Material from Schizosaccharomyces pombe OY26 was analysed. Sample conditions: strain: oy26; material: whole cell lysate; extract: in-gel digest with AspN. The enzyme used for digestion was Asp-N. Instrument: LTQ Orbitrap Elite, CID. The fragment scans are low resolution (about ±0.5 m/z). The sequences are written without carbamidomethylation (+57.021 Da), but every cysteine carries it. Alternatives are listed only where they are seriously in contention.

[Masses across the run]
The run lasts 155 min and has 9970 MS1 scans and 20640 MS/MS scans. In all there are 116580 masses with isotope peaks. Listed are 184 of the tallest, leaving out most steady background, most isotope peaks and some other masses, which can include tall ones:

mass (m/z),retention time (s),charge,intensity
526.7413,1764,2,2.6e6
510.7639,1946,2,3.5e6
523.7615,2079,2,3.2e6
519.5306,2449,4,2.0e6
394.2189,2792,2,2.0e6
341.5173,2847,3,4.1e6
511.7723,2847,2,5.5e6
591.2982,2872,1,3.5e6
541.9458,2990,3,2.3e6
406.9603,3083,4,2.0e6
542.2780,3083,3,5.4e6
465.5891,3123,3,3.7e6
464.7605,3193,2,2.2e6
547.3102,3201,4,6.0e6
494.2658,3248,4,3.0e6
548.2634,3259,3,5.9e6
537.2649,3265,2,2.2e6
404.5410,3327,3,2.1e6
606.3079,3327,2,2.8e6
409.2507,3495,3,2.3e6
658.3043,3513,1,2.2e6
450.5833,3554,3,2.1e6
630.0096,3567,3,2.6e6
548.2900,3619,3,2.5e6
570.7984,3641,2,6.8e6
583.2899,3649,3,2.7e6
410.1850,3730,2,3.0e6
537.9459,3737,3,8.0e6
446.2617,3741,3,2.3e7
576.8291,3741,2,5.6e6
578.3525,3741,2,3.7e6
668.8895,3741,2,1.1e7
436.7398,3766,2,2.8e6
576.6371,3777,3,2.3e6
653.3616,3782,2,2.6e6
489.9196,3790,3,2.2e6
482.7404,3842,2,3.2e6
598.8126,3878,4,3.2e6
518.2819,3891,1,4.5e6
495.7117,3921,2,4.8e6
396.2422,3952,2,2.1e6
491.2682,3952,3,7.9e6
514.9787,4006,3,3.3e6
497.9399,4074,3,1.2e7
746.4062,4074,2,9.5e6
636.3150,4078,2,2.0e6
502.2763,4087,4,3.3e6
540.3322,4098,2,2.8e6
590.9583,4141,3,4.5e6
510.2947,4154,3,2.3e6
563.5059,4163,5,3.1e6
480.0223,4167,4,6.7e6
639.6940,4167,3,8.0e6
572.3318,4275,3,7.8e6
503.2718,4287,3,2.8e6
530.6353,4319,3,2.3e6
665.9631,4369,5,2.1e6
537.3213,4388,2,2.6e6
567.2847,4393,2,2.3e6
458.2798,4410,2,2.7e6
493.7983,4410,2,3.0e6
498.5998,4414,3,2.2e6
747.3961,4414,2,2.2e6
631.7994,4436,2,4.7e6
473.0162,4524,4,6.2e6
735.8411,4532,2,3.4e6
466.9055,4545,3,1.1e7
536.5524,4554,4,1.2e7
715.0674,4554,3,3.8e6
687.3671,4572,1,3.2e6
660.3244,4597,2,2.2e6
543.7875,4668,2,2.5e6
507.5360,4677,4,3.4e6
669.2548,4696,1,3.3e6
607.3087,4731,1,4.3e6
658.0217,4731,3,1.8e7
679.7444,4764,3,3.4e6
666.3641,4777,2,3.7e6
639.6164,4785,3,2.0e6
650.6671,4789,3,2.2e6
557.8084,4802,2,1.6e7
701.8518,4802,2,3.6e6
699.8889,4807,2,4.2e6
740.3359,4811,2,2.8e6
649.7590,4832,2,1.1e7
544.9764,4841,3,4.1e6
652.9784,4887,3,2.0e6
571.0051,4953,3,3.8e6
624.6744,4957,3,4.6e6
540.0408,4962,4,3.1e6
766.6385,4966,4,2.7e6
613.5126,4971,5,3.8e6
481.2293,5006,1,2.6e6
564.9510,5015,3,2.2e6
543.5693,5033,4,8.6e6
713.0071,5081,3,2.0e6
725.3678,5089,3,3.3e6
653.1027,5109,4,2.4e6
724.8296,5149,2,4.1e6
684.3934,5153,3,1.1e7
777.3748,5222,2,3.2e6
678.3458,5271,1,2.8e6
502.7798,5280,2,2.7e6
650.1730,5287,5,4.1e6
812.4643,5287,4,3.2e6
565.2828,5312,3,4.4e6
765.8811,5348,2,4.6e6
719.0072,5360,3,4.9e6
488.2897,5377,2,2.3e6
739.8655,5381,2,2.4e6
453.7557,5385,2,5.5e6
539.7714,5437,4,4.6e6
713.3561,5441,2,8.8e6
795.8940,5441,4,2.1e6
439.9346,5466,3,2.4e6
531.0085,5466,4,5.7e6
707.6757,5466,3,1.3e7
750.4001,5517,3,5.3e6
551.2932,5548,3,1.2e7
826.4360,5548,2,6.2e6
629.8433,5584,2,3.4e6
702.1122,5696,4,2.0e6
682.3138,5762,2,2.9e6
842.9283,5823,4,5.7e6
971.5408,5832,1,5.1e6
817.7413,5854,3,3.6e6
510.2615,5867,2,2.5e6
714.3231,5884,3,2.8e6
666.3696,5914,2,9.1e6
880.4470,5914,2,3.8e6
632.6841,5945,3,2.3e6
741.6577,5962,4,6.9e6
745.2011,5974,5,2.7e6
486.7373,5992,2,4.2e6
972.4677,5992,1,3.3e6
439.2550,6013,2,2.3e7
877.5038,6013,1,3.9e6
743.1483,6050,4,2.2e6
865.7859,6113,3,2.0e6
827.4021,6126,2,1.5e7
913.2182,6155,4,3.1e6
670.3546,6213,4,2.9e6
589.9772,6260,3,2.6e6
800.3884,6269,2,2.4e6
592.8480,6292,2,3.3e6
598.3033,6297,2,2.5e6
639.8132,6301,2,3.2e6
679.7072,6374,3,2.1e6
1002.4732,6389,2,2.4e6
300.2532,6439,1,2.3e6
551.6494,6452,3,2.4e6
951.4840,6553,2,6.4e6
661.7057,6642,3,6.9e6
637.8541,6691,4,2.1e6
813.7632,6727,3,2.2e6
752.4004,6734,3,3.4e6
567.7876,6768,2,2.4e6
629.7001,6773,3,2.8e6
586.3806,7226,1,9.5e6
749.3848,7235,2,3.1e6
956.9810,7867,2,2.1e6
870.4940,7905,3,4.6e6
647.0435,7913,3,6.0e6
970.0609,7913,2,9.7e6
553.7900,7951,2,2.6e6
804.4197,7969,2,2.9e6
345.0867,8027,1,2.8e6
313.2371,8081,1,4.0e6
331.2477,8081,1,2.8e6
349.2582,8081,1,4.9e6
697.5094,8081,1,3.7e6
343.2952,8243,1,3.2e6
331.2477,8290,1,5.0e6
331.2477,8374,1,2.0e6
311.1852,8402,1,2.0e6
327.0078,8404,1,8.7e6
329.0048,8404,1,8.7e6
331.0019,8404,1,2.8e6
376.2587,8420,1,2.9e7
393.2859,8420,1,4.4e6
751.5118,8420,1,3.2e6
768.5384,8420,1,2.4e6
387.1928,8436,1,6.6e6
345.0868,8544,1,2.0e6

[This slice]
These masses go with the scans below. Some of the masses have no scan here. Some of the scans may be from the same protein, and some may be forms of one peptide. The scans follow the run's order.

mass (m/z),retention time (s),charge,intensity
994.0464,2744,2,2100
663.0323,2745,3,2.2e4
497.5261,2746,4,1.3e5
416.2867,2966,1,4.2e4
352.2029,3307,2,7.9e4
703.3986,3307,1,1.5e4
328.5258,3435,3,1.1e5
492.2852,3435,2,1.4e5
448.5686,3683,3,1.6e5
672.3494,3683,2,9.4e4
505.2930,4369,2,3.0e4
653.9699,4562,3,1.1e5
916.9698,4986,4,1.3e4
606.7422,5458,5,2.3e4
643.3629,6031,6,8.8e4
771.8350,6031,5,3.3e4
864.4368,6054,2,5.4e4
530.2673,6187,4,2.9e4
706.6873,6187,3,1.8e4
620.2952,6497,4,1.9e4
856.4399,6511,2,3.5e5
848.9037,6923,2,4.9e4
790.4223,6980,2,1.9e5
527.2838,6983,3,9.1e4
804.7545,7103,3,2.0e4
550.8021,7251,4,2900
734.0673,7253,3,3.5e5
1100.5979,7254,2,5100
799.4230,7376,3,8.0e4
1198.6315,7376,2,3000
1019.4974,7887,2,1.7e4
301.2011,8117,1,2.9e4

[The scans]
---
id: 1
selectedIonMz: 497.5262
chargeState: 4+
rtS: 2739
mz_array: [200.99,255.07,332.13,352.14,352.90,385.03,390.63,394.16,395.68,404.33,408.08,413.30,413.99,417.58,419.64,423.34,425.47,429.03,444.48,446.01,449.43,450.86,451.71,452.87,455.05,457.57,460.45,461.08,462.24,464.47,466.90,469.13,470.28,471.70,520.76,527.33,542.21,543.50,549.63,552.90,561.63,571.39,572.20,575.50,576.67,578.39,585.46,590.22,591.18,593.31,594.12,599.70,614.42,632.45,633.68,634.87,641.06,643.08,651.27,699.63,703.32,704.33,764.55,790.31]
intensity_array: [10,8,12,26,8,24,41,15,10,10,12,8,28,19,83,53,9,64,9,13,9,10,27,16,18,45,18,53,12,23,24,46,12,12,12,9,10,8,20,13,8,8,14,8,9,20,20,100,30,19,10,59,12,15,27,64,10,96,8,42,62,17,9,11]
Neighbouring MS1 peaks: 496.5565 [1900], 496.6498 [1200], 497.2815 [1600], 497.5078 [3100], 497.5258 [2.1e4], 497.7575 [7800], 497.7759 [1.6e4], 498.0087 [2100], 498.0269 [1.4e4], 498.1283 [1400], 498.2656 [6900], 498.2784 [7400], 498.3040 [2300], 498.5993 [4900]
Matched peaks: 332.13 -> y(3) +GQK; 461.08 -> y(4) +E; 590.22 -> y(5) +E; 703.32 -> y(6) +I; 790.31 -> y(7) +S; 651.27 -> y(12)++; 464.47 -> b(8)++; 599.70 -> b(11)++ +GNV; 643.08 -> b(12)++ +S; 429.03 -> b(12)+++; 699.63 -> b(13)++ +I; 200.99 -> a(2); 572.20 -> b(5) or y(5)-H2O; 462.24 -> y(4) 13C; 591.18 -> y(5) 13C; 704.33 -> y(6) 13C
Interpretation: DLKSKNKIGNVSIEEGQK
Match probability: 0.99

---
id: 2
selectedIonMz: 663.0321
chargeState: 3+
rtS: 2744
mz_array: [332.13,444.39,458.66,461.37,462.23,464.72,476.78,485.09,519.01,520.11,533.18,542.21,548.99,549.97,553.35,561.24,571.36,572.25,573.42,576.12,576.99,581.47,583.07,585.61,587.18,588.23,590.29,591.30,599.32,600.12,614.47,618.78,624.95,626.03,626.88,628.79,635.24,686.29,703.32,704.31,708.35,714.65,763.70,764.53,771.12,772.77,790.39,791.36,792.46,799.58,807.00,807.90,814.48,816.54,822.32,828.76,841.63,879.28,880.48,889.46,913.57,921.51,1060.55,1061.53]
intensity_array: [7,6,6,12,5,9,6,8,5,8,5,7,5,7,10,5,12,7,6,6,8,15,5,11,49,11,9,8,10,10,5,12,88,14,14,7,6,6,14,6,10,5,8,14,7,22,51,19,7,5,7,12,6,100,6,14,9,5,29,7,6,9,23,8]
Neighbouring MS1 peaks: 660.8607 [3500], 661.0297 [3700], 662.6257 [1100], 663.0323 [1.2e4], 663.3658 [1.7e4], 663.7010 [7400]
Same neutral mass as scan 1, at another charge and at about the same time. Recurring here: that scan's b(11)++, y(3), y(4), y(5), y(6) and y(7).
Matched peaks: 332.13 -> y(3) +GQK; 461.37 -> y(4) +E; 590.29 -> y(5) +E; 703.32 -> y(6) +I; 790.39 -> y(7) +S; 889.46 -> y(8) +V; 1060.55 -> y(10) +GN; 708.35 -> y(13)++ +NKI; 772.77 -> y(14)++ +K; 880.48 -> y(16)++ +KS; 624.95 -> y(17)+++ +L; 444.39 -> b(4); 814.48 -> b(7) +KNK; 549.97 -> b(10)++ +IGN; 599.32 -> b(11)++ +V; 828.76 -> b(15)++; 587.18 -> y(11)++ or y(16)+++; 462.23 -> y(4) 13C; 704.31 -> y(6) 13C; 791.36 -> y(7) 13C; 1061.53 -> y(10) 13C
Interpretation: DLKSKNKIGNVSIEEGQK
Match probability: 0.99

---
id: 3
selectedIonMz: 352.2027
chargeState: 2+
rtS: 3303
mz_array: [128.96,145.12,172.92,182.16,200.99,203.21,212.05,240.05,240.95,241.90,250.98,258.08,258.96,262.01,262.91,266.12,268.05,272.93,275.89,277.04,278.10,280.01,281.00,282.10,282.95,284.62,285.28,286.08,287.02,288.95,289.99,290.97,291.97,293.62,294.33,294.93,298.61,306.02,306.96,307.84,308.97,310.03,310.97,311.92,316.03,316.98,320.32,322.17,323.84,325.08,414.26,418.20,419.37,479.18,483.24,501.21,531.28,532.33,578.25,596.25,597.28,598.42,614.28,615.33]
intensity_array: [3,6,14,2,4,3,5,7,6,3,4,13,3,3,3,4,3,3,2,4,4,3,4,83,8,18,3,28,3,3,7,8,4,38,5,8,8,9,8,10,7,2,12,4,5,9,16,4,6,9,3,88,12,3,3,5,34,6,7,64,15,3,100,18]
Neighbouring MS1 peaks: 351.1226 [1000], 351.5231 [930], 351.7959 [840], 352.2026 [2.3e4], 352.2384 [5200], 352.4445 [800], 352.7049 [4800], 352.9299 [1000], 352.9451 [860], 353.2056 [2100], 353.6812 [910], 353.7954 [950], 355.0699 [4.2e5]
Matched peaks: 203.21 -> y(2) +LA; 418.20 -> y(4) +KS; 531.28 -> y(5) +L; 172.92 -> b(2) +DG; 286.08 -> b(3) +L; 414.26 -> b(4) +K; 501.21 -> b(5) +S; 614.28 -> b(6) +L; 307.84 -> b(6)++; 268.05 -> b(3)-H2O; 483.24 -> b(5)-H2O; 596.25 -> b(6)-H2O; 258.08 -> a(3); 419.37 -> y(4) 13C; 532.33 -> y(5) 13C; 615.33 -> b(6) 13C
Interpretation: DGLKSLA
Match probability: 0.99

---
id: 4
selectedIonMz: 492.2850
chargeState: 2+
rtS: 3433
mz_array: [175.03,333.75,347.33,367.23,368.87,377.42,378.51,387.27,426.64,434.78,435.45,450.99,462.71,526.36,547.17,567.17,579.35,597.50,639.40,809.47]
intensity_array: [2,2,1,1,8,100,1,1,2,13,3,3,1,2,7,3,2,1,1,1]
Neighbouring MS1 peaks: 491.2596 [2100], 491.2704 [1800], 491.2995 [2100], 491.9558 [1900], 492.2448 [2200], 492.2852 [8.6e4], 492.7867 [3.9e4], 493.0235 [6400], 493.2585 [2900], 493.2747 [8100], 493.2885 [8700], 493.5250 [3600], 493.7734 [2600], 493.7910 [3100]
Matched peaks: 175.03 -> y(1) +R; 387.27 -> y(3) +IV; 377.42 -> y(6)++ +PIR; 434.78 -> y(7)++ +D; 809.47 -> b(7); 526.36 -> y(4)-NH3; 579.35 -> b(5)-H2O
Interpretation: DDPIRIVR
Match probability: 0.95

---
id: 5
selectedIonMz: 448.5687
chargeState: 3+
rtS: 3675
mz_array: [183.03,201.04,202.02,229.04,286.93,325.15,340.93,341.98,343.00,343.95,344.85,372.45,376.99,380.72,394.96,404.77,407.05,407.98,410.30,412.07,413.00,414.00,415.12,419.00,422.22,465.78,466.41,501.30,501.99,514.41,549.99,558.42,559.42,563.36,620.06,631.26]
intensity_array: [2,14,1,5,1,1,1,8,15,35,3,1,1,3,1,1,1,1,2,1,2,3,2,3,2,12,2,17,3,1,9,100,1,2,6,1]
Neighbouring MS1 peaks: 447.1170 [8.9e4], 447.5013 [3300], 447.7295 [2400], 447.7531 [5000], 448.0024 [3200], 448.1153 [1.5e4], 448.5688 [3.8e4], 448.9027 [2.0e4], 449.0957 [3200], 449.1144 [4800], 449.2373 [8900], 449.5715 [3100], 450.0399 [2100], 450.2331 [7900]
Matched peaks: 501.99 -> y(5); 380.72 -> y(7)++ +EE; 465.78 -> y(9)++ +AV; 501.30 -> y(10)++ +A; 558.42 -> y(11)++ +N; 410.30 -> y(12)+++ +L; 229.04 -> b(2) +DL; 343.00 -> b(3) +N; 414.00 -> b(4) +A; 201.04 -> a(2)
Interpretation: DLNAAVEEARKGA
Match probability: 0.99

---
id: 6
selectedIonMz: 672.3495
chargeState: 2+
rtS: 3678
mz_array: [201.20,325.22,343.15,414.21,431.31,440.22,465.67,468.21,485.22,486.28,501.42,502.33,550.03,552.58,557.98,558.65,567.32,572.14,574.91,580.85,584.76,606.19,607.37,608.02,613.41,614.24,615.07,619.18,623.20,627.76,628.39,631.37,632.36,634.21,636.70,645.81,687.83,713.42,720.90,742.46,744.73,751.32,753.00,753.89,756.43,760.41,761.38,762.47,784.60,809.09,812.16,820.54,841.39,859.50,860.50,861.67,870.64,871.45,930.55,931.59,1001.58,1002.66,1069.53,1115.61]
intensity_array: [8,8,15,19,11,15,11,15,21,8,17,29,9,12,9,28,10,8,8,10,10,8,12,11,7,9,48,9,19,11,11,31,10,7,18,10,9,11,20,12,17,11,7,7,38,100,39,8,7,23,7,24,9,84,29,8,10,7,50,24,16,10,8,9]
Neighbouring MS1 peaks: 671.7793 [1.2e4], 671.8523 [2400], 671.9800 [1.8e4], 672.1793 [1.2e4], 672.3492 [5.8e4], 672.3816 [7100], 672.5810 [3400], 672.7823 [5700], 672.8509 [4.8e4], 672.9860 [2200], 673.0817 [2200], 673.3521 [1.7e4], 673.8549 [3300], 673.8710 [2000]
The same neutral mass as scan 5, at another charge and at about the same time. The peaks in common include scan 5's b(3), b(4), y(5) and y(10)++.
Matched peaks: 431.31 -> y(4); 502.33 -> y(5) +A; 631.37 -> y(6) +E; 760.41 -> y(7) +E; 859.50 -> y(8) +V; 930.55 -> y(9) +A; 1001.58 -> y(10) +A; 501.42 -> y(10)++; 1115.61 -> y(11) +N; 615.07 -> y(12)++ +L; 343.15 -> b(3) +DLN; 414.21 -> b(4) +A; 485.22 -> b(5) +A; 713.42 -> b(7) +VE; 1069.53 -> b(10) +EAR; 613.41 -> y(6)-H2O; 325.22 -> b(3)-H2O; 468.21 -> b(5)-NH3; 567.32 -> b(6)-NH3; 201.20 -> a(2); 486.28 -> b(5) 13C; 632.36 -> y(6) 13C; 761.38 -> y(7) 13C; 860.50 -> y(8) 13C; 931.59 -> y(9) 13C; 1002.66 -> y(10) 13C
Interpretation: DLNAAVEEARKGA
Match probability: 0.99

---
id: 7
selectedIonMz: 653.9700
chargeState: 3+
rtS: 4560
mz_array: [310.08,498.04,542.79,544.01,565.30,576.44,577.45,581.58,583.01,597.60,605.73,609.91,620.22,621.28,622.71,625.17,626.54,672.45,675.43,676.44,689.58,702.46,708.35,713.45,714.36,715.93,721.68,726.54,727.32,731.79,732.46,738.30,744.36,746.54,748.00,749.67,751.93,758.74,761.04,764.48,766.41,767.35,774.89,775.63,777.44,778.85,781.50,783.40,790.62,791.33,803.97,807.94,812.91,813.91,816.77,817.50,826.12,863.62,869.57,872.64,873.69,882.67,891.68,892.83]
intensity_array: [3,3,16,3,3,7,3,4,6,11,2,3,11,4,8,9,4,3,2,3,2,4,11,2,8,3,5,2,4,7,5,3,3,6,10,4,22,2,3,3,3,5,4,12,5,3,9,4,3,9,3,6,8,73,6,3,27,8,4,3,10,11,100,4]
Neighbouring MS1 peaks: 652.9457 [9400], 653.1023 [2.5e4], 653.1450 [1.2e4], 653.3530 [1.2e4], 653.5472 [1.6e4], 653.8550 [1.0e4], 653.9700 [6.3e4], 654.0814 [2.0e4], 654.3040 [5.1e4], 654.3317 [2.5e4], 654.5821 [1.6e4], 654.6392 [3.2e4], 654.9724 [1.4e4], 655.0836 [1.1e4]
Matched peaks: 310.08 -> y(2) +MC; 767.35 -> y(7); 869.57 -> b(7); 597.60 -> b(10)++ +PAR; 775.63 -> b(14)++; 826.12 -> b(15)++ +T; 891.68 -> b(16)++ +M; 882.67 -> b(16)-H2O++
Interpretation: DTLFKYTPARPGDSTMC
Match probability: 0.99

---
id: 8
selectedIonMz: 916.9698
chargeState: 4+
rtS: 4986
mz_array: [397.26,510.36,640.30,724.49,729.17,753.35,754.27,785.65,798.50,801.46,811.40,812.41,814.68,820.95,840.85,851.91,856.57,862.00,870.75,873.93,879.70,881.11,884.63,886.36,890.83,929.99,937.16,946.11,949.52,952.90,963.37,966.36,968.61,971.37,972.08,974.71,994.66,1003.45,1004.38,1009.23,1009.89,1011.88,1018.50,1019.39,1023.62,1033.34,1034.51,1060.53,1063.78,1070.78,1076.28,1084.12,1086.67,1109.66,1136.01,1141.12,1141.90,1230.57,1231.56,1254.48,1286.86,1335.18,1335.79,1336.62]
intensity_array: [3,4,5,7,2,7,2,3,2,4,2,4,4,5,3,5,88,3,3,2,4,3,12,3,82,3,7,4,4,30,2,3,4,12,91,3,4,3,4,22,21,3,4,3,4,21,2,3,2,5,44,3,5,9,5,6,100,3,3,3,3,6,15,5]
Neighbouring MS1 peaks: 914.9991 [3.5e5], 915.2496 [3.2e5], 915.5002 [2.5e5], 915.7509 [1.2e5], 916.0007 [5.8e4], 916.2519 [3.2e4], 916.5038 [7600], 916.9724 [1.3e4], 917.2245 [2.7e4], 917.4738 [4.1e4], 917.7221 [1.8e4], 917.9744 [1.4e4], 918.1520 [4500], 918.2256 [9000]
Matched peaks: 1003.45 -> y(9); 1060.53 -> y(10) +G; 1286.86 -> y(23)++; 1335.18 -> y(24)++ +P; 890.83 -> y(24)+++; 952.90 -> y(25)+++ +W; 1033.34 -> y(28)+++ +AIG; 1076.28 -> y(29)+++ +E; 640.30 -> b(6); 753.35 -> b(7) +I; 884.63 -> y(24)-H2O+++; 1009.23 -> b(18)-H2O++ or y(27)+++; 754.27 -> b(7) 13C
Interpretation: DQPVEAIGWPLCQPSDLKSKNKIGNVSIEEGQK
Match probability: 0.90

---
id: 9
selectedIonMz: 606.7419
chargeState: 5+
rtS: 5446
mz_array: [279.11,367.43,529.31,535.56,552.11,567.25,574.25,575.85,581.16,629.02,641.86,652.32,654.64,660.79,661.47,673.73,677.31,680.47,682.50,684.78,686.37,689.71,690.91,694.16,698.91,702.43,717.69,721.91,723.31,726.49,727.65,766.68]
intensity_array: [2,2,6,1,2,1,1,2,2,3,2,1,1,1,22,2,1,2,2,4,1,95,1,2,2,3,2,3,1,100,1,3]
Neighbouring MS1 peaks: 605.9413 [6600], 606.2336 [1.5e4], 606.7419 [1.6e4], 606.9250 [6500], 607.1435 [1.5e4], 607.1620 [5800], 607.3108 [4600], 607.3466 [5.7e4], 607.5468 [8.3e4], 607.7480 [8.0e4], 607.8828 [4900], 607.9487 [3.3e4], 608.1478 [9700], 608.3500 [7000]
Matched peaks: none
Interpretation: DKEKVRQAIVNSMENLIKAEPKITKF
Match probability: 0.60
Alternative assignments: YKRYDYVRKRRAPRAPNHQKTQVV, probability 0.10; something else, probability 0.30
More than one sequence is compatible with the scan.

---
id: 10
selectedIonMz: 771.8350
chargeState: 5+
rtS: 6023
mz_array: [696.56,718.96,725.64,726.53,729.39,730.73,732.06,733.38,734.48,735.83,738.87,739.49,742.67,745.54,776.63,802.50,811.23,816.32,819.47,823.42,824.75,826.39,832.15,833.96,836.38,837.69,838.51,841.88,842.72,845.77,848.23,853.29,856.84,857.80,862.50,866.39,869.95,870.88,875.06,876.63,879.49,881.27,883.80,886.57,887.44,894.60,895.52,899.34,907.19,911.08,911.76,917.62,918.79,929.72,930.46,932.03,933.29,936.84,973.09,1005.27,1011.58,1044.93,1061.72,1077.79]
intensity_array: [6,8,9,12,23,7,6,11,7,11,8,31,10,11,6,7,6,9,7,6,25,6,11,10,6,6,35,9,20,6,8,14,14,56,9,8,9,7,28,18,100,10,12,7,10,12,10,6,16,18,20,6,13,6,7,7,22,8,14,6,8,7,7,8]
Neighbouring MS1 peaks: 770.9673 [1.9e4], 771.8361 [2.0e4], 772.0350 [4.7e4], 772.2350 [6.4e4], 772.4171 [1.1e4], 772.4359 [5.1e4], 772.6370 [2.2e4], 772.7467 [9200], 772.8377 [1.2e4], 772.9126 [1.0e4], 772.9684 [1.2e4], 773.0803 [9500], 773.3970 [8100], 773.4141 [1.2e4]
Matched peaks: 733.38 -> y(6); 862.50 -> y(7) +E; 1061.72 -> y(9) +KA; 826.39 -> b(8)
Interpretation: DVKSPVTVDKEKVRQAIVNSMENLIKAEPKITKF
Match probability: 0.90

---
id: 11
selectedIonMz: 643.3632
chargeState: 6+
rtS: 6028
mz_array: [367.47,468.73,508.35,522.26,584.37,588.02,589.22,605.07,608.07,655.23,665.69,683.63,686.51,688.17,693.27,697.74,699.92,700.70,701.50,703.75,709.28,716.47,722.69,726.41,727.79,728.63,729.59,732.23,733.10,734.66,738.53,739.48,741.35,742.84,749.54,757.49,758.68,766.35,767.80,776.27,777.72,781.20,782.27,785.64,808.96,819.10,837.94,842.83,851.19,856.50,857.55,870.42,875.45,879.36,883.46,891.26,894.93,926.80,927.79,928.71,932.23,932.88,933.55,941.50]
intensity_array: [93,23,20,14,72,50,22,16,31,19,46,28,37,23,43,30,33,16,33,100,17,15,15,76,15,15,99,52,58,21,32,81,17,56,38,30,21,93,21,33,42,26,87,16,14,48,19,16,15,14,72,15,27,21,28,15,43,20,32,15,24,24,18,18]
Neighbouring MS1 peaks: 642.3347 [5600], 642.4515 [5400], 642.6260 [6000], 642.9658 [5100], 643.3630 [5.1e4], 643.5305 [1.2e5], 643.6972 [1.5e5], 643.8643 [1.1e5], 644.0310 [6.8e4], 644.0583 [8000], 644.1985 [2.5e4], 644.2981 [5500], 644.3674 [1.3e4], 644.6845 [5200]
Matched peaks: 508.35 -> y(4); 933.55 -> y(8); 941.50 -> b(9); 891.26 -> b(16)++; 819.10 -> b(22)+++; 716.47 -> y(6)-NH3 or y(19)+++; 932.23 -> y(16)++ or b(25)+++
Interpretation: DVKSPVTVDKEKVRQAIVNSMENLIKAEPKITKF
Match probability: 0.90

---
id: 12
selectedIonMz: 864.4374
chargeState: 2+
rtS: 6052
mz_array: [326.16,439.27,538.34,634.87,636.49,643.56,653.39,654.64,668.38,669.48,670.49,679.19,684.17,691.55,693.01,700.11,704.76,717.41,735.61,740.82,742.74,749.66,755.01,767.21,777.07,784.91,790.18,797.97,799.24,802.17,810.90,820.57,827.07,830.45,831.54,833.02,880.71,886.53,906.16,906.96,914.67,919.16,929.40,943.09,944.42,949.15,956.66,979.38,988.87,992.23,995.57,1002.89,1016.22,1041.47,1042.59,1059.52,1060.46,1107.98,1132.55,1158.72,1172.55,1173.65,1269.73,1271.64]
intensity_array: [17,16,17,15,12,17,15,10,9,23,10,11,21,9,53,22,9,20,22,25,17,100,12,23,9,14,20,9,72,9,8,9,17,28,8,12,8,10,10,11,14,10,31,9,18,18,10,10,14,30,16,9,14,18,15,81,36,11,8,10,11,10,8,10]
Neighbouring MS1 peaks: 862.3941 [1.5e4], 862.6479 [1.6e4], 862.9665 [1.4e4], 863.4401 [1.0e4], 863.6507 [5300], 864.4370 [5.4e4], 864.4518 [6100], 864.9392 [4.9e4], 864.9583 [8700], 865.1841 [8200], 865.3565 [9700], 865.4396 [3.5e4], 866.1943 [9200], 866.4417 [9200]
Matched peaks: 669.48 -> y(6); 1158.72 -> y(10); 717.41 -> b(5); 830.45 -> b(6) +I; 944.42 -> b(7) +N; 1059.52 -> b(8) +D; 693.01 -> b(11)++ +PEV; 749.66 -> b(12)++ +L; 799.24 -> b(13)++ +V; 1041.47 -> b(8)-H2O; 670.49 -> y(6) 13C; 831.54 -> b(6) 13C; 1060.46 -> b(8) 13C
Interpretation: (ac)-M(ox)DKHFINDPEVLVL
Match probability: 0.99

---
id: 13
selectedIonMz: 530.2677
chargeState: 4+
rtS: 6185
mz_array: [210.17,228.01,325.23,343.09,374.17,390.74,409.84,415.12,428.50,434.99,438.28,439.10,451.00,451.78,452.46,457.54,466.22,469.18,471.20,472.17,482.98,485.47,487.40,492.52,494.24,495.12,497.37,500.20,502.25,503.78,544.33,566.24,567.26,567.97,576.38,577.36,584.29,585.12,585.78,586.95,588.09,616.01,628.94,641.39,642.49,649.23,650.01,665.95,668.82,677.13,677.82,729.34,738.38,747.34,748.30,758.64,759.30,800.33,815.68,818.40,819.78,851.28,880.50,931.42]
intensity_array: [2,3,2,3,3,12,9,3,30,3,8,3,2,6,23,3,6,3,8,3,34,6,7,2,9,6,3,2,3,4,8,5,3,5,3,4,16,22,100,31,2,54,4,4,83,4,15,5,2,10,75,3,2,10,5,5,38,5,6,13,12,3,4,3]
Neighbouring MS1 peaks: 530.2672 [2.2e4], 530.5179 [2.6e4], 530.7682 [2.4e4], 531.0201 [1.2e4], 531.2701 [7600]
Matched peaks: 738.38 -> y(7); 438.28 -> y(8)++ +H; 585.78 -> y(10)++ +FF; 390.74 -> y(10)+++; 428.50 -> y(11)+++ +I; 677.82 -> y(12)++ +A; 759.30 -> y(13)++ +Y; 815.68 -> y(14)++ +L; 616.01 -> y(17)+++ +SGA; 343.09 -> b(4)-H2O; 471.20 -> b(6)-H2O; 584.29 -> b(7)-H2O; 747.34 -> b(8)-H2O; 818.40 -> b(9)-H2O; 472.17 -> b(6)-H2O 13C; 748.30 -> b(8)-H2O 13C
Interpretation: DGTSGALYAIFFHGFAKGMK
Match probability: 0.99

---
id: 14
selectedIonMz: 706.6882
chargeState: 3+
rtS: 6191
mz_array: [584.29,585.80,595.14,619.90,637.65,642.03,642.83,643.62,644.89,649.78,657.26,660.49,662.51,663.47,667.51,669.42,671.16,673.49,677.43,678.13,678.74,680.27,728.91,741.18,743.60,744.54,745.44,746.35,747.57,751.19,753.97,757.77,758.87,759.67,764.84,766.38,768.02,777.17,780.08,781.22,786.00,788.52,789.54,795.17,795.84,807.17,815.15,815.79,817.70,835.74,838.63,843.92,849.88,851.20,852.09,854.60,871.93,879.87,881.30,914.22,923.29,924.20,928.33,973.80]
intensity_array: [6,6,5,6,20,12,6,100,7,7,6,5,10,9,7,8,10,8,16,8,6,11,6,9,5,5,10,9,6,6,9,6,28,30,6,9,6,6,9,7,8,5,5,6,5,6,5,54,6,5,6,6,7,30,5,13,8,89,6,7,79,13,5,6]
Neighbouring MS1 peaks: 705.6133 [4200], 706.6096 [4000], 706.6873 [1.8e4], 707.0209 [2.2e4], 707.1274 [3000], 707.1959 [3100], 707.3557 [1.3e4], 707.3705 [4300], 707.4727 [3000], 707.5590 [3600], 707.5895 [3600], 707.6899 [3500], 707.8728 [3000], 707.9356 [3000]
The same neutral mass as scan 13, in a different charge state and at about the same time. The peaks in common include that scan's y(12)++, y(13)++ and y(14)++.
Matched peaks: 642.03 -> y(11)++; 677.43 -> y(12)++ +A; 758.87 -> y(13)++ +Y; 815.79 -> y(14)++ +L; 851.20 -> y(15)++ +A; 879.87 -> y(16)++ +G; 923.29 -> y(17)++ +S
Interpretation: DGTSGALYAIFFHGFAKGMK
Match probability: 0.90

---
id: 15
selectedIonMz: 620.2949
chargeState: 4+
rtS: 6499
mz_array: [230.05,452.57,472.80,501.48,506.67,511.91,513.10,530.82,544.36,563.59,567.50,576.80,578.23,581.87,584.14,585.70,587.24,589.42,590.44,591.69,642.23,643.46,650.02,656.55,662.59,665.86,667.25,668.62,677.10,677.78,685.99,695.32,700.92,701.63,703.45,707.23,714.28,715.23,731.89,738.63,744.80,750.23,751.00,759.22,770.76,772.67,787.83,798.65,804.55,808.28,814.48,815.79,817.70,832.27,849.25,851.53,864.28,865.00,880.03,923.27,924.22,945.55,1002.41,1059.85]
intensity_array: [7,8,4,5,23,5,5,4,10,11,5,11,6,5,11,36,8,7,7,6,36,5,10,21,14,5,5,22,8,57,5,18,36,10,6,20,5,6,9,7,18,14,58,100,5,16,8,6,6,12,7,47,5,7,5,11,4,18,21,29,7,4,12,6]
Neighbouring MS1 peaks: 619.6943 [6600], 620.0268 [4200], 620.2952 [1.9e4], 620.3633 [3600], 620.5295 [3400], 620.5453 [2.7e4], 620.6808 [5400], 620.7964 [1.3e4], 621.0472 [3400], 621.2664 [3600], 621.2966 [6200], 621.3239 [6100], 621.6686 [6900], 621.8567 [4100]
Against scan 14, this peptide measures about 360.11 Da heavier. Shared peaks include that scan's y(11)++, y(12)++, y(13)++, y(14)++ and y(17)++.
Matched peaks: 511.91 -> y(9)++; 585.70 -> y(10)++ +F; 642.23 -> y(11)++ +I; 677.78 -> y(12)++ +A; 759.22 -> y(13)++ +Y; 506.67 -> y(13)+++; 815.79 -> y(14)++ +L; 544.36 -> y(14)+++; 923.27 -> y(17)++ +SGA; 1002.41 -> y(19)++ +GT; 230.05 -> b(2) +DN; 849.25 -> b(9); 563.59 -> b(11)++ +LY; 832.27 -> b(9)-NH3; 668.62 -> y(19)+++ or y(12)-H2O++
Interpretation: DNMDGTSGALYAIFFHGFAKGMK
Match probability: 0.99

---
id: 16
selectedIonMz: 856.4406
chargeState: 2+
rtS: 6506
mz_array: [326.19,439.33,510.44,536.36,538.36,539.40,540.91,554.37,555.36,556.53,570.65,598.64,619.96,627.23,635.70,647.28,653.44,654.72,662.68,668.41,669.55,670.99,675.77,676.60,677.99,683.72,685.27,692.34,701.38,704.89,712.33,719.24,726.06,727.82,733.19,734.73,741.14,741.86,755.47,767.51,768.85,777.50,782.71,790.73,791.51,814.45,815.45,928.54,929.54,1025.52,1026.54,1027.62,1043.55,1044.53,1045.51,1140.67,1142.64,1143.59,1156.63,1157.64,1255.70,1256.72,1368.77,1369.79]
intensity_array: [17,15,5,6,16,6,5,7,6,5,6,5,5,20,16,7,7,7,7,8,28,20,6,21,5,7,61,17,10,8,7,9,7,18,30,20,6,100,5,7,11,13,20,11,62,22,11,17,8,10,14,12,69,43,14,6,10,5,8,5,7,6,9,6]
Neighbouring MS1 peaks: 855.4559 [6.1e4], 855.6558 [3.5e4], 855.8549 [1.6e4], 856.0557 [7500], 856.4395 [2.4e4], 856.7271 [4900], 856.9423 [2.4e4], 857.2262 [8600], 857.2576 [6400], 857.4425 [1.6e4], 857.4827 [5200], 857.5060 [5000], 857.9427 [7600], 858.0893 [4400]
Compared with scan 12, the neutral mass is about 15.99 Da lighter. The peaks in common include that scan's y(6). Moved by the same mass, divided by the ion's charge: scan 12's b(5) to 701.38, b(6) to 814.45, b(7) to 928.54, b(8) to 1043.55, b(11)++ to 685.27.
Matched peaks: 669.55 -> y(6); 701.38 -> b(5); 814.45 -> b(6) +I; 928.54 -> b(7) +N; 1043.55 -> b(8) +D; 1368.77 -> b(11) +PEV; 685.27 -> b(11)++; 741.86 -> b(12)++ +L; 536.36 -> b(4)-H2O; 1025.52 -> b(8)-H2O; 1026.54 -> b(8)-NH3; 815.45 -> b(6) 13C; 929.54 -> b(7) 13C; 1027.62 -> b(8)-NH3 13C; 1044.53 -> b(8) 13C; 1369.79 -> b(11) 13C
Interpretation: (ac)-MDKHFINDPEVLVL
Match probability: 0.99

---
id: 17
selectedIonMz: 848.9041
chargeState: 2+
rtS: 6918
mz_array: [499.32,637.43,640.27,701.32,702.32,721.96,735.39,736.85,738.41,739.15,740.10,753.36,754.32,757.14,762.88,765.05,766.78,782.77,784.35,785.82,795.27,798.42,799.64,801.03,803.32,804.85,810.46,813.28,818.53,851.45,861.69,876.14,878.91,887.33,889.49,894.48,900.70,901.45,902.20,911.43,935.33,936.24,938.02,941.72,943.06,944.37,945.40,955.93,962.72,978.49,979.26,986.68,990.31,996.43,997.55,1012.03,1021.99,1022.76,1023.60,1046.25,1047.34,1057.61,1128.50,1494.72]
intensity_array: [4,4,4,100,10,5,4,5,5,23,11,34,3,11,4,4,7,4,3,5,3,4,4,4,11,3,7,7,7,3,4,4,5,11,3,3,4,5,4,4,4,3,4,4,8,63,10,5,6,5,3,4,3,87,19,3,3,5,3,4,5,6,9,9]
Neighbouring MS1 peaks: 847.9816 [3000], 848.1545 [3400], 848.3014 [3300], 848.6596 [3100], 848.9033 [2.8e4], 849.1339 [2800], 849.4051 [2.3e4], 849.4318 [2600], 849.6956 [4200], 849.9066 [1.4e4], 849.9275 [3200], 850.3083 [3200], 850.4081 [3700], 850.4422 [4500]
Matched peaks: 701.32 -> y(6); 887.33 -> y(7) +W; 944.37 -> y(8) +G; 1057.61 -> y(9) +I; 1128.50 -> y(10) +A; 640.27 -> b(6); 753.36 -> b(7) +I; 810.46 -> b(8) +G; 996.43 -> b(9) +W; 1494.72 -> b(13); 735.39 -> b(7)-H2O; 978.49 -> b(9)-H2O; 702.32 -> y(6) 13C; 754.32 -> b(7) 13C; 945.40 -> y(8) 13C; 997.55 -> b(9) 13C
Interpretation: DQPVEAIGWPLCQPS
Match probability: 0.90

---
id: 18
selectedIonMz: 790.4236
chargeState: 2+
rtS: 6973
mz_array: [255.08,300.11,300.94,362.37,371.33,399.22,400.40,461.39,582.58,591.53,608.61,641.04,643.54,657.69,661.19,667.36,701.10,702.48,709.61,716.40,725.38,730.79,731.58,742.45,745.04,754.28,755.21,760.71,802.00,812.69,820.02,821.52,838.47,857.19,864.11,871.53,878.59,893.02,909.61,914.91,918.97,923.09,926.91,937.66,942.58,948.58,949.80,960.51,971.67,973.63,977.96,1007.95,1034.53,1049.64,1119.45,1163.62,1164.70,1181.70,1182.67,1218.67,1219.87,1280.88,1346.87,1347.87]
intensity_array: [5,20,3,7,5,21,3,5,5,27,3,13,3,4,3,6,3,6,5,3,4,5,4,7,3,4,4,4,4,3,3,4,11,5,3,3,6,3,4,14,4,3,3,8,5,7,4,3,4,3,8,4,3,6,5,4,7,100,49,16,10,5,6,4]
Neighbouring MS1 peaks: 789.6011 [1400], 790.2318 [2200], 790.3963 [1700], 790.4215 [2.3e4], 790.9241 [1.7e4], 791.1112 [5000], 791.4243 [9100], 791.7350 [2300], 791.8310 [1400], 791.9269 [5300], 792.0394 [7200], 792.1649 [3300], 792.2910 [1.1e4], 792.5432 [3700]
Matched peaks: 362.37 -> y(3) +KTN; 461.39 -> y(4) +V; 709.61 -> y(6) +TF; 838.47 -> y(7) +E; 937.66 -> y(8) +V; 1181.70 -> y(10) +PF; 1280.88 -> y(11) +V; 641.04 -> y(11)++; 300.11 -> b(3) +DAL; 399.22 -> b(4) +V; 643.54 -> b(6) +PF; 742.45 -> b(7) +V; 871.53 -> b(8) +E; 1218.67 -> b(11) +TFV; 1346.87 -> b(12) +K; 821.52 -> y(7)-NH3; 1163.62 -> y(10)-H2O; 1164.70 -> y(10)-NH3; 371.33 -> a(4); 591.53 -> y(10)++ or y(5)-NH3; 400.40 -> b(4) 13C; 1182.67 -> y(10) 13C; 1347.87 -> b(12) 13C
Interpretation: DALVPFVETFVKTN
Match probability: 0.99

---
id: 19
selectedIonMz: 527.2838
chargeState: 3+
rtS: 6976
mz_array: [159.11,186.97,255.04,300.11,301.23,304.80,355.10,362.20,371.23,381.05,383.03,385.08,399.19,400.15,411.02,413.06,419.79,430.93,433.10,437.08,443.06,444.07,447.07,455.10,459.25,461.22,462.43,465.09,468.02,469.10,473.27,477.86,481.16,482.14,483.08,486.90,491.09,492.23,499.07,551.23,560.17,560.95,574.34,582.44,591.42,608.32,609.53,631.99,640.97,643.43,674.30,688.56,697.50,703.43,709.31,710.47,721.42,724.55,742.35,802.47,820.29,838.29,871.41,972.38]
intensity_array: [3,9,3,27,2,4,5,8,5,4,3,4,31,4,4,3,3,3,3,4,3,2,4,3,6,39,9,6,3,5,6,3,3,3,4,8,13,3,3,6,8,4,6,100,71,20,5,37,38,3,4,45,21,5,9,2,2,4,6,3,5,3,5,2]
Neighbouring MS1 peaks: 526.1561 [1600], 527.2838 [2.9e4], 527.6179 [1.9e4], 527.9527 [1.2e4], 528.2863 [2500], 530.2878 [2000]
Same neutral mass as scan 18, at another charge and at about the same time. The peaks in common include scan 18's b(4), b(6), b(7), b(8), y(3), y(4), y(6) and y(11)++.
Matched peaks: 362.20 -> y(3) +KTN; 461.22 -> y(4) +V; 608.32 -> y(5) +F; 709.31 -> y(6) +T; 419.79 -> y(7)++ +E; 591.42 -> y(10)++ +PFV; 640.97 -> y(11)++ +V; 697.50 -> y(12)++ +L; 186.97 -> b(2) +DA; 300.11 -> b(3) +L; 399.19 -> b(4) +V; 643.43 -> b(6) +PF; 742.35 -> b(7) +V; 871.41 -> b(8) +E; 972.38 -> b(9) +T; 486.90 -> b(9)++; 560.17 -> b(10)++ +F; 582.44 -> y(10)-H2O++; 631.99 -> y(11)-H2O++; 688.56 -> y(12)-H2O++; 159.11 -> a(2); 400.15 -> b(4) 13C; 710.47 -> y(6) 13C
Interpretation: DALVPFVETFVKTN
Match probability: 0.99

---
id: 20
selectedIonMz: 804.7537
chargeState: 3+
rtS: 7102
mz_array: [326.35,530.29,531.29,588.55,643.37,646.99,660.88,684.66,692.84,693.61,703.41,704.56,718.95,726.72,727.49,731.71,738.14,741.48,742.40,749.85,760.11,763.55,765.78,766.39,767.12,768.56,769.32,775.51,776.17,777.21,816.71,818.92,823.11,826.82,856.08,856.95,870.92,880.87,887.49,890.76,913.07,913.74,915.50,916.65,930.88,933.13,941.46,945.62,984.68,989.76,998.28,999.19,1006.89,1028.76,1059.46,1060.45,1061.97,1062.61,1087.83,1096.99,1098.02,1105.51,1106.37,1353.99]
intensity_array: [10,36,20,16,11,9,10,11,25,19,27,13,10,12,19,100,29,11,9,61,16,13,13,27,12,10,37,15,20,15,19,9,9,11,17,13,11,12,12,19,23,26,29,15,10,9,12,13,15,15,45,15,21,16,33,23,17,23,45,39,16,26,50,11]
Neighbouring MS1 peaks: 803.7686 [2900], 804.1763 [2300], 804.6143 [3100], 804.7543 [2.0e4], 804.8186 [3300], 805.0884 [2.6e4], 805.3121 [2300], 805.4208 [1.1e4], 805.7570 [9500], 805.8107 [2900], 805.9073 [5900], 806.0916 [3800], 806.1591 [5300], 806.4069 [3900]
Compared with scan 12, the neutral mass is about 684.38 Da heavier. Recurring here: scan 12's b(8), b(11)++ and b(12)++.
Matched peaks: 703.41 -> y(7); 915.50 -> y(9) +VL; 1028.76 -> y(10) +L; 1059.46 -> b(8); 530.29 -> b(8)++; 643.37 -> b(10)++ +PE; 692.84 -> b(11)++ +V; 749.85 -> b(12)++ +L; 941.46 -> b(16)++; 998.28 -> b(17)++ +L; 1061.97 -> b(18)++ +K; 1105.51 -> b(19)++ +S; 913.07 -> b(15)++ or y(17)-H2O++; 704.56 -> y(7) 13C; 916.65 -> y(9) 13C; 1060.45 -> b(8) 13C
Interpretation: (ac)-M(ox)DKHFINDPEVLVLDGLKSLA
Match probability: 0.98

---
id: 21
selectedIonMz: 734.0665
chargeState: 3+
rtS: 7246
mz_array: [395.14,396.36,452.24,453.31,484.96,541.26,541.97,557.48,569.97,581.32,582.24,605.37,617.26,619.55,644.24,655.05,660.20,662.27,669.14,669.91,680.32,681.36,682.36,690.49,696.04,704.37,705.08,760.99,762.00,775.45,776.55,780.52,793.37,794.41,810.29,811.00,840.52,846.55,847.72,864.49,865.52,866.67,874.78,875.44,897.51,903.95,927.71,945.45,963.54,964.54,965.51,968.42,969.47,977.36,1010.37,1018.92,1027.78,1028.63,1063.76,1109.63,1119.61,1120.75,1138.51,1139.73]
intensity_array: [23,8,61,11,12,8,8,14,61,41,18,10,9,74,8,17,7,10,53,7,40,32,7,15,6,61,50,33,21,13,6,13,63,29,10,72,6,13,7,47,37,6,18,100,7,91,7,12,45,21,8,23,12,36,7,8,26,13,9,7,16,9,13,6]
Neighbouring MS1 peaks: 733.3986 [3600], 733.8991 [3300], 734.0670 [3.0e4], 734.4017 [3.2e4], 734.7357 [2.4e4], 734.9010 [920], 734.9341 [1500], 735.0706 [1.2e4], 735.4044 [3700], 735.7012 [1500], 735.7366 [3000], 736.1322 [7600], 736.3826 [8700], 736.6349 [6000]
Matched peaks: 395.14 -> y(3) +FTK; 452.24 -> y(4) +G; 581.32 -> y(5) +E; 680.32 -> y(6) +V; 793.37 -> y(7) +I; 864.49 -> y(8) +A; 963.54 -> y(9) +V; 1119.61 -> y(11) +GV; 617.26 -> y(12)++ +L; 840.52 -> b(8); 897.51 -> b(9) +G; 968.42 -> b(10) +A; 484.96 -> b(10)++; 541.26 -> b(11)++ +L; 1138.51 -> b(12) +G; 569.97 -> b(12)++; 619.55 -> b(13)++ +V; 669.14 -> b(14)++ +V; 704.37 -> b(15)++ +A; 760.99 -> b(16)++ +I; 810.29 -> b(17)++ +V; 875.44 -> b(18)++ +E; 903.95 -> b(19)++ +G; 977.36 -> b(20)++ +F; 1027.78 -> b(21)++ +T; 662.27 -> y(6)-H2O; 775.45 -> y(7)-H2O; 945.45 -> y(9)-H2O; 453.31 -> y(4) 13C; 582.24 -> y(5) 13C; 776.55 -> y(7)-H2O 13C; 794.41 -> y(7) 13C; 964.54 -> y(9) 13C; 969.47 -> b(10) 13C; 1120.75 -> y(11) 13C
Interpretation: DDVKVPDAGALGVVAIVEGFTK
Match probability: 0.99

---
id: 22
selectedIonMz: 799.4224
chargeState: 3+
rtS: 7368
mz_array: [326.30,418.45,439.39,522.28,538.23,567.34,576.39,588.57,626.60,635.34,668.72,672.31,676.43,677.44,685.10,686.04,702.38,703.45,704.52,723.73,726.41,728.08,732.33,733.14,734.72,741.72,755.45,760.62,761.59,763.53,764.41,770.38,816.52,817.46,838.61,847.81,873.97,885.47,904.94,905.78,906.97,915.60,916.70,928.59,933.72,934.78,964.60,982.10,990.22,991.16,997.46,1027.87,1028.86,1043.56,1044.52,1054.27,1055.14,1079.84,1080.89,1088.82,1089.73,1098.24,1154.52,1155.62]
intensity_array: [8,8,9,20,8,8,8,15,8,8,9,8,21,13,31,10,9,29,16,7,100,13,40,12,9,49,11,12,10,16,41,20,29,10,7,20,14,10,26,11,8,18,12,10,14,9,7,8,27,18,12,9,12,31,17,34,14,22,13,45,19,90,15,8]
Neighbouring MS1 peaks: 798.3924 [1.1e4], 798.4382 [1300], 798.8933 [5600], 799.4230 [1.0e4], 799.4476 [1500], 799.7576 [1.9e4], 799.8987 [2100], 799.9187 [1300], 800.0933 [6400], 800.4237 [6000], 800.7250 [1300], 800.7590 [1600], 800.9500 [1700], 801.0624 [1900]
Against scan 20, the neutral mass is about 15.99 Da lighter. Recurring here: that scan's y(7), y(9) and y(10). Shifted by that mass, divided by the ion's charge: that scan's b(8) to 1043.56, b(10)++ to 635.34, b(11)++ to 685.10, b(12)++ to 741.72, b(16)++ to 933.72.
Matched peaks: 418.45 -> y(4); 588.57 -> y(6) +GL; 703.45 -> y(7) +D; 816.52 -> y(8) +L; 915.60 -> y(9) +V; 1028.86 -> y(10) +L; 928.59 -> b(7); 1043.56 -> b(8) +D; 635.34 -> b(10)++ +PE; 685.10 -> b(11)++ +V; 741.72 -> b(12)++ +L; 847.81 -> b(14)++ +VL; 904.94 -> b(15)++ +D; 933.72 -> b(16)++ +G; 990.22 -> b(17)++ +L; 1054.27 -> b(18)++ +K; 1154.52 -> b(20)++ +SL; 838.61 -> b(14)-H2O++; 1088.82 -> b(19)-H2O++; 732.33 -> b(19)+++ or b(12)-H2O++; 704.52 -> y(7) 13C; 817.46 -> y(8) 13C; 916.70 -> y(9) 13C; 1044.52 -> b(8) 13C
Interpretation: (ac)-MDKHFINDPEVLVLDGLKSLA
Match probability: 0.99

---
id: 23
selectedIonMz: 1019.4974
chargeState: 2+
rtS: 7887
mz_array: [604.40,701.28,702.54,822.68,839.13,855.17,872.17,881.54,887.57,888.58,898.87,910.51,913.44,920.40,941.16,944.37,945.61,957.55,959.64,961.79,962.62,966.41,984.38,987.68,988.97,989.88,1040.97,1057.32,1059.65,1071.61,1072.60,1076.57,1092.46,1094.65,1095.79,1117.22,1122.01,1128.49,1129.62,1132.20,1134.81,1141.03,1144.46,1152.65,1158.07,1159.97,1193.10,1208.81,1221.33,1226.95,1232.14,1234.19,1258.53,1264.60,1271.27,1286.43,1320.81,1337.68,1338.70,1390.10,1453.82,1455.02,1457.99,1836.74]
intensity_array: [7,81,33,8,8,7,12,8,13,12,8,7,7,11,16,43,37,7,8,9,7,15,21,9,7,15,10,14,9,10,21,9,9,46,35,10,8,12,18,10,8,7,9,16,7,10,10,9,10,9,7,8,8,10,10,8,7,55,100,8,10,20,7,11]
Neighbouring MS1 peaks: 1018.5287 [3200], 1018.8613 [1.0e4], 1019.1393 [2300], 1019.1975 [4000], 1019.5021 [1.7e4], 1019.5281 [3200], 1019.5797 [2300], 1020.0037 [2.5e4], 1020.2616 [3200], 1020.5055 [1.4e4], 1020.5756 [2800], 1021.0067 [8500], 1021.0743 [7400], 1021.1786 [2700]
Against scan 17, the neutral mass is about 341.19 Da heavier. The peaks in common include that scan's y(6), y(8) and y(10). Moved by the same mass: that scan's b(7) to 1094.65 (b(10) here), b(9) to 1337.68 (b(12) here).
Matched peaks: 604.40 -> y(5); 701.28 -> y(6) +P; 944.37 -> y(8) +GW; 1128.49 -> y(10) +AI; 910.51 -> b(8); 1094.65 -> b(10) +AI; 1337.68 -> b(12) +GW; 1076.57 -> b(10)-H2O; 1095.79 -> b(10) 13C
Interpretation: DLIDQPVEAIGWPLCQPS
Match probability: 0.90

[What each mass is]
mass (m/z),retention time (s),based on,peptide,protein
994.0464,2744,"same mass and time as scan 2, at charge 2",DLKSKNKIGNVSIEEGQK,dak1
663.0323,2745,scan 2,DLKSKNKIGNVSIEEGQK,dak1
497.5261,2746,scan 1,DLKSKNKIGNVSIEEGQK,dak1
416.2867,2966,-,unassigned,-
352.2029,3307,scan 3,DGLKSLA,dak1
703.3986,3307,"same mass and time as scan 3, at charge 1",DGLKSLA,dak1
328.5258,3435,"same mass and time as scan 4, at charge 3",DDPIRIVR,dak1
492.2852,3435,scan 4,DDPIRIVR,dak1
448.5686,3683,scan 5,DLNAAVEEARKGA,dak1
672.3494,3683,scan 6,DLNAAVEEARKGA,dak1
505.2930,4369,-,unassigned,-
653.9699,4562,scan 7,DTLFKYTPARPGDSTMC,dak1
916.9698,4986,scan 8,DQPVEAIGWPLCQPSDLKSKNKIGNVSIEEGQK,dak1
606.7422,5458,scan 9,DKEKVRQAIVNSMENLIKAEPKITKF (uncertain),"dak1, if the peptide is right"
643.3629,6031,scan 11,DVKSPVTVDKEKVRQAIVNSMENLIKAEPKITKF,dak1
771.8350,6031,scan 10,DVKSPVTVDKEKVRQAIVNSMENLIKAEPKITKF,dak1
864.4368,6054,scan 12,(ac)-M(ox)DKHFINDPEVLVL,dak1
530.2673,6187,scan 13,DGTSGALYAIFFHGFAKGMK,dak1
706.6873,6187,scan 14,DGTSGALYAIFFHGFAKGMK,dak1
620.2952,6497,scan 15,DNMDGTSGALYAIFFHGFAKGMK,dak1
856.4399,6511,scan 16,(ac)-MDKHFINDPEVLVL,dak1
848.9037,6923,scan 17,DQPVEAIGWPLCQPS,dak1
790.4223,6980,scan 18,DALVPFVETFVKTN,dak1
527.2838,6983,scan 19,DALVPFVETFVKTN,dak1
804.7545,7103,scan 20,(ac)-M(ox)DKHFINDPEVLVLDGLKSLA,dak1
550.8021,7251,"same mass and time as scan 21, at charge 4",DDVKVPDAGALGVVAIVEGFTK,dak1
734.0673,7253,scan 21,DDVKVPDAGALGVVAIVEGFTK,dak1
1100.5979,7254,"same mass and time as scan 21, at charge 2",DDVKVPDAGALGVVAIVEGFTK,dak1
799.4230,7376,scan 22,(ac)-MDKHFINDPEVLVLDGLKSLA,dak1
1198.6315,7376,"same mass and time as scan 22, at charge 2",(ac)-MDKHFINDPEVLVLDGLKSLA,dak1
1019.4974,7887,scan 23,DLIDQPVEAIGWPLCQPS,dak1
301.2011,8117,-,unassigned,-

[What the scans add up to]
- Scans 1, 2, 3, 4, 5, 6, 7, 8, 10, 11, 12, 13, 14, 15, 16, 17, 18, 19, 20, 21, 22 and 23: 15 peptides of Dihydroxyacetone kinase 1 (dak1, O13902). These scans cover residues 1-21, 338-407, 438-445, 453-475, 498-541 and 559-580 of its 580 residues. Scan 9 may belong here too.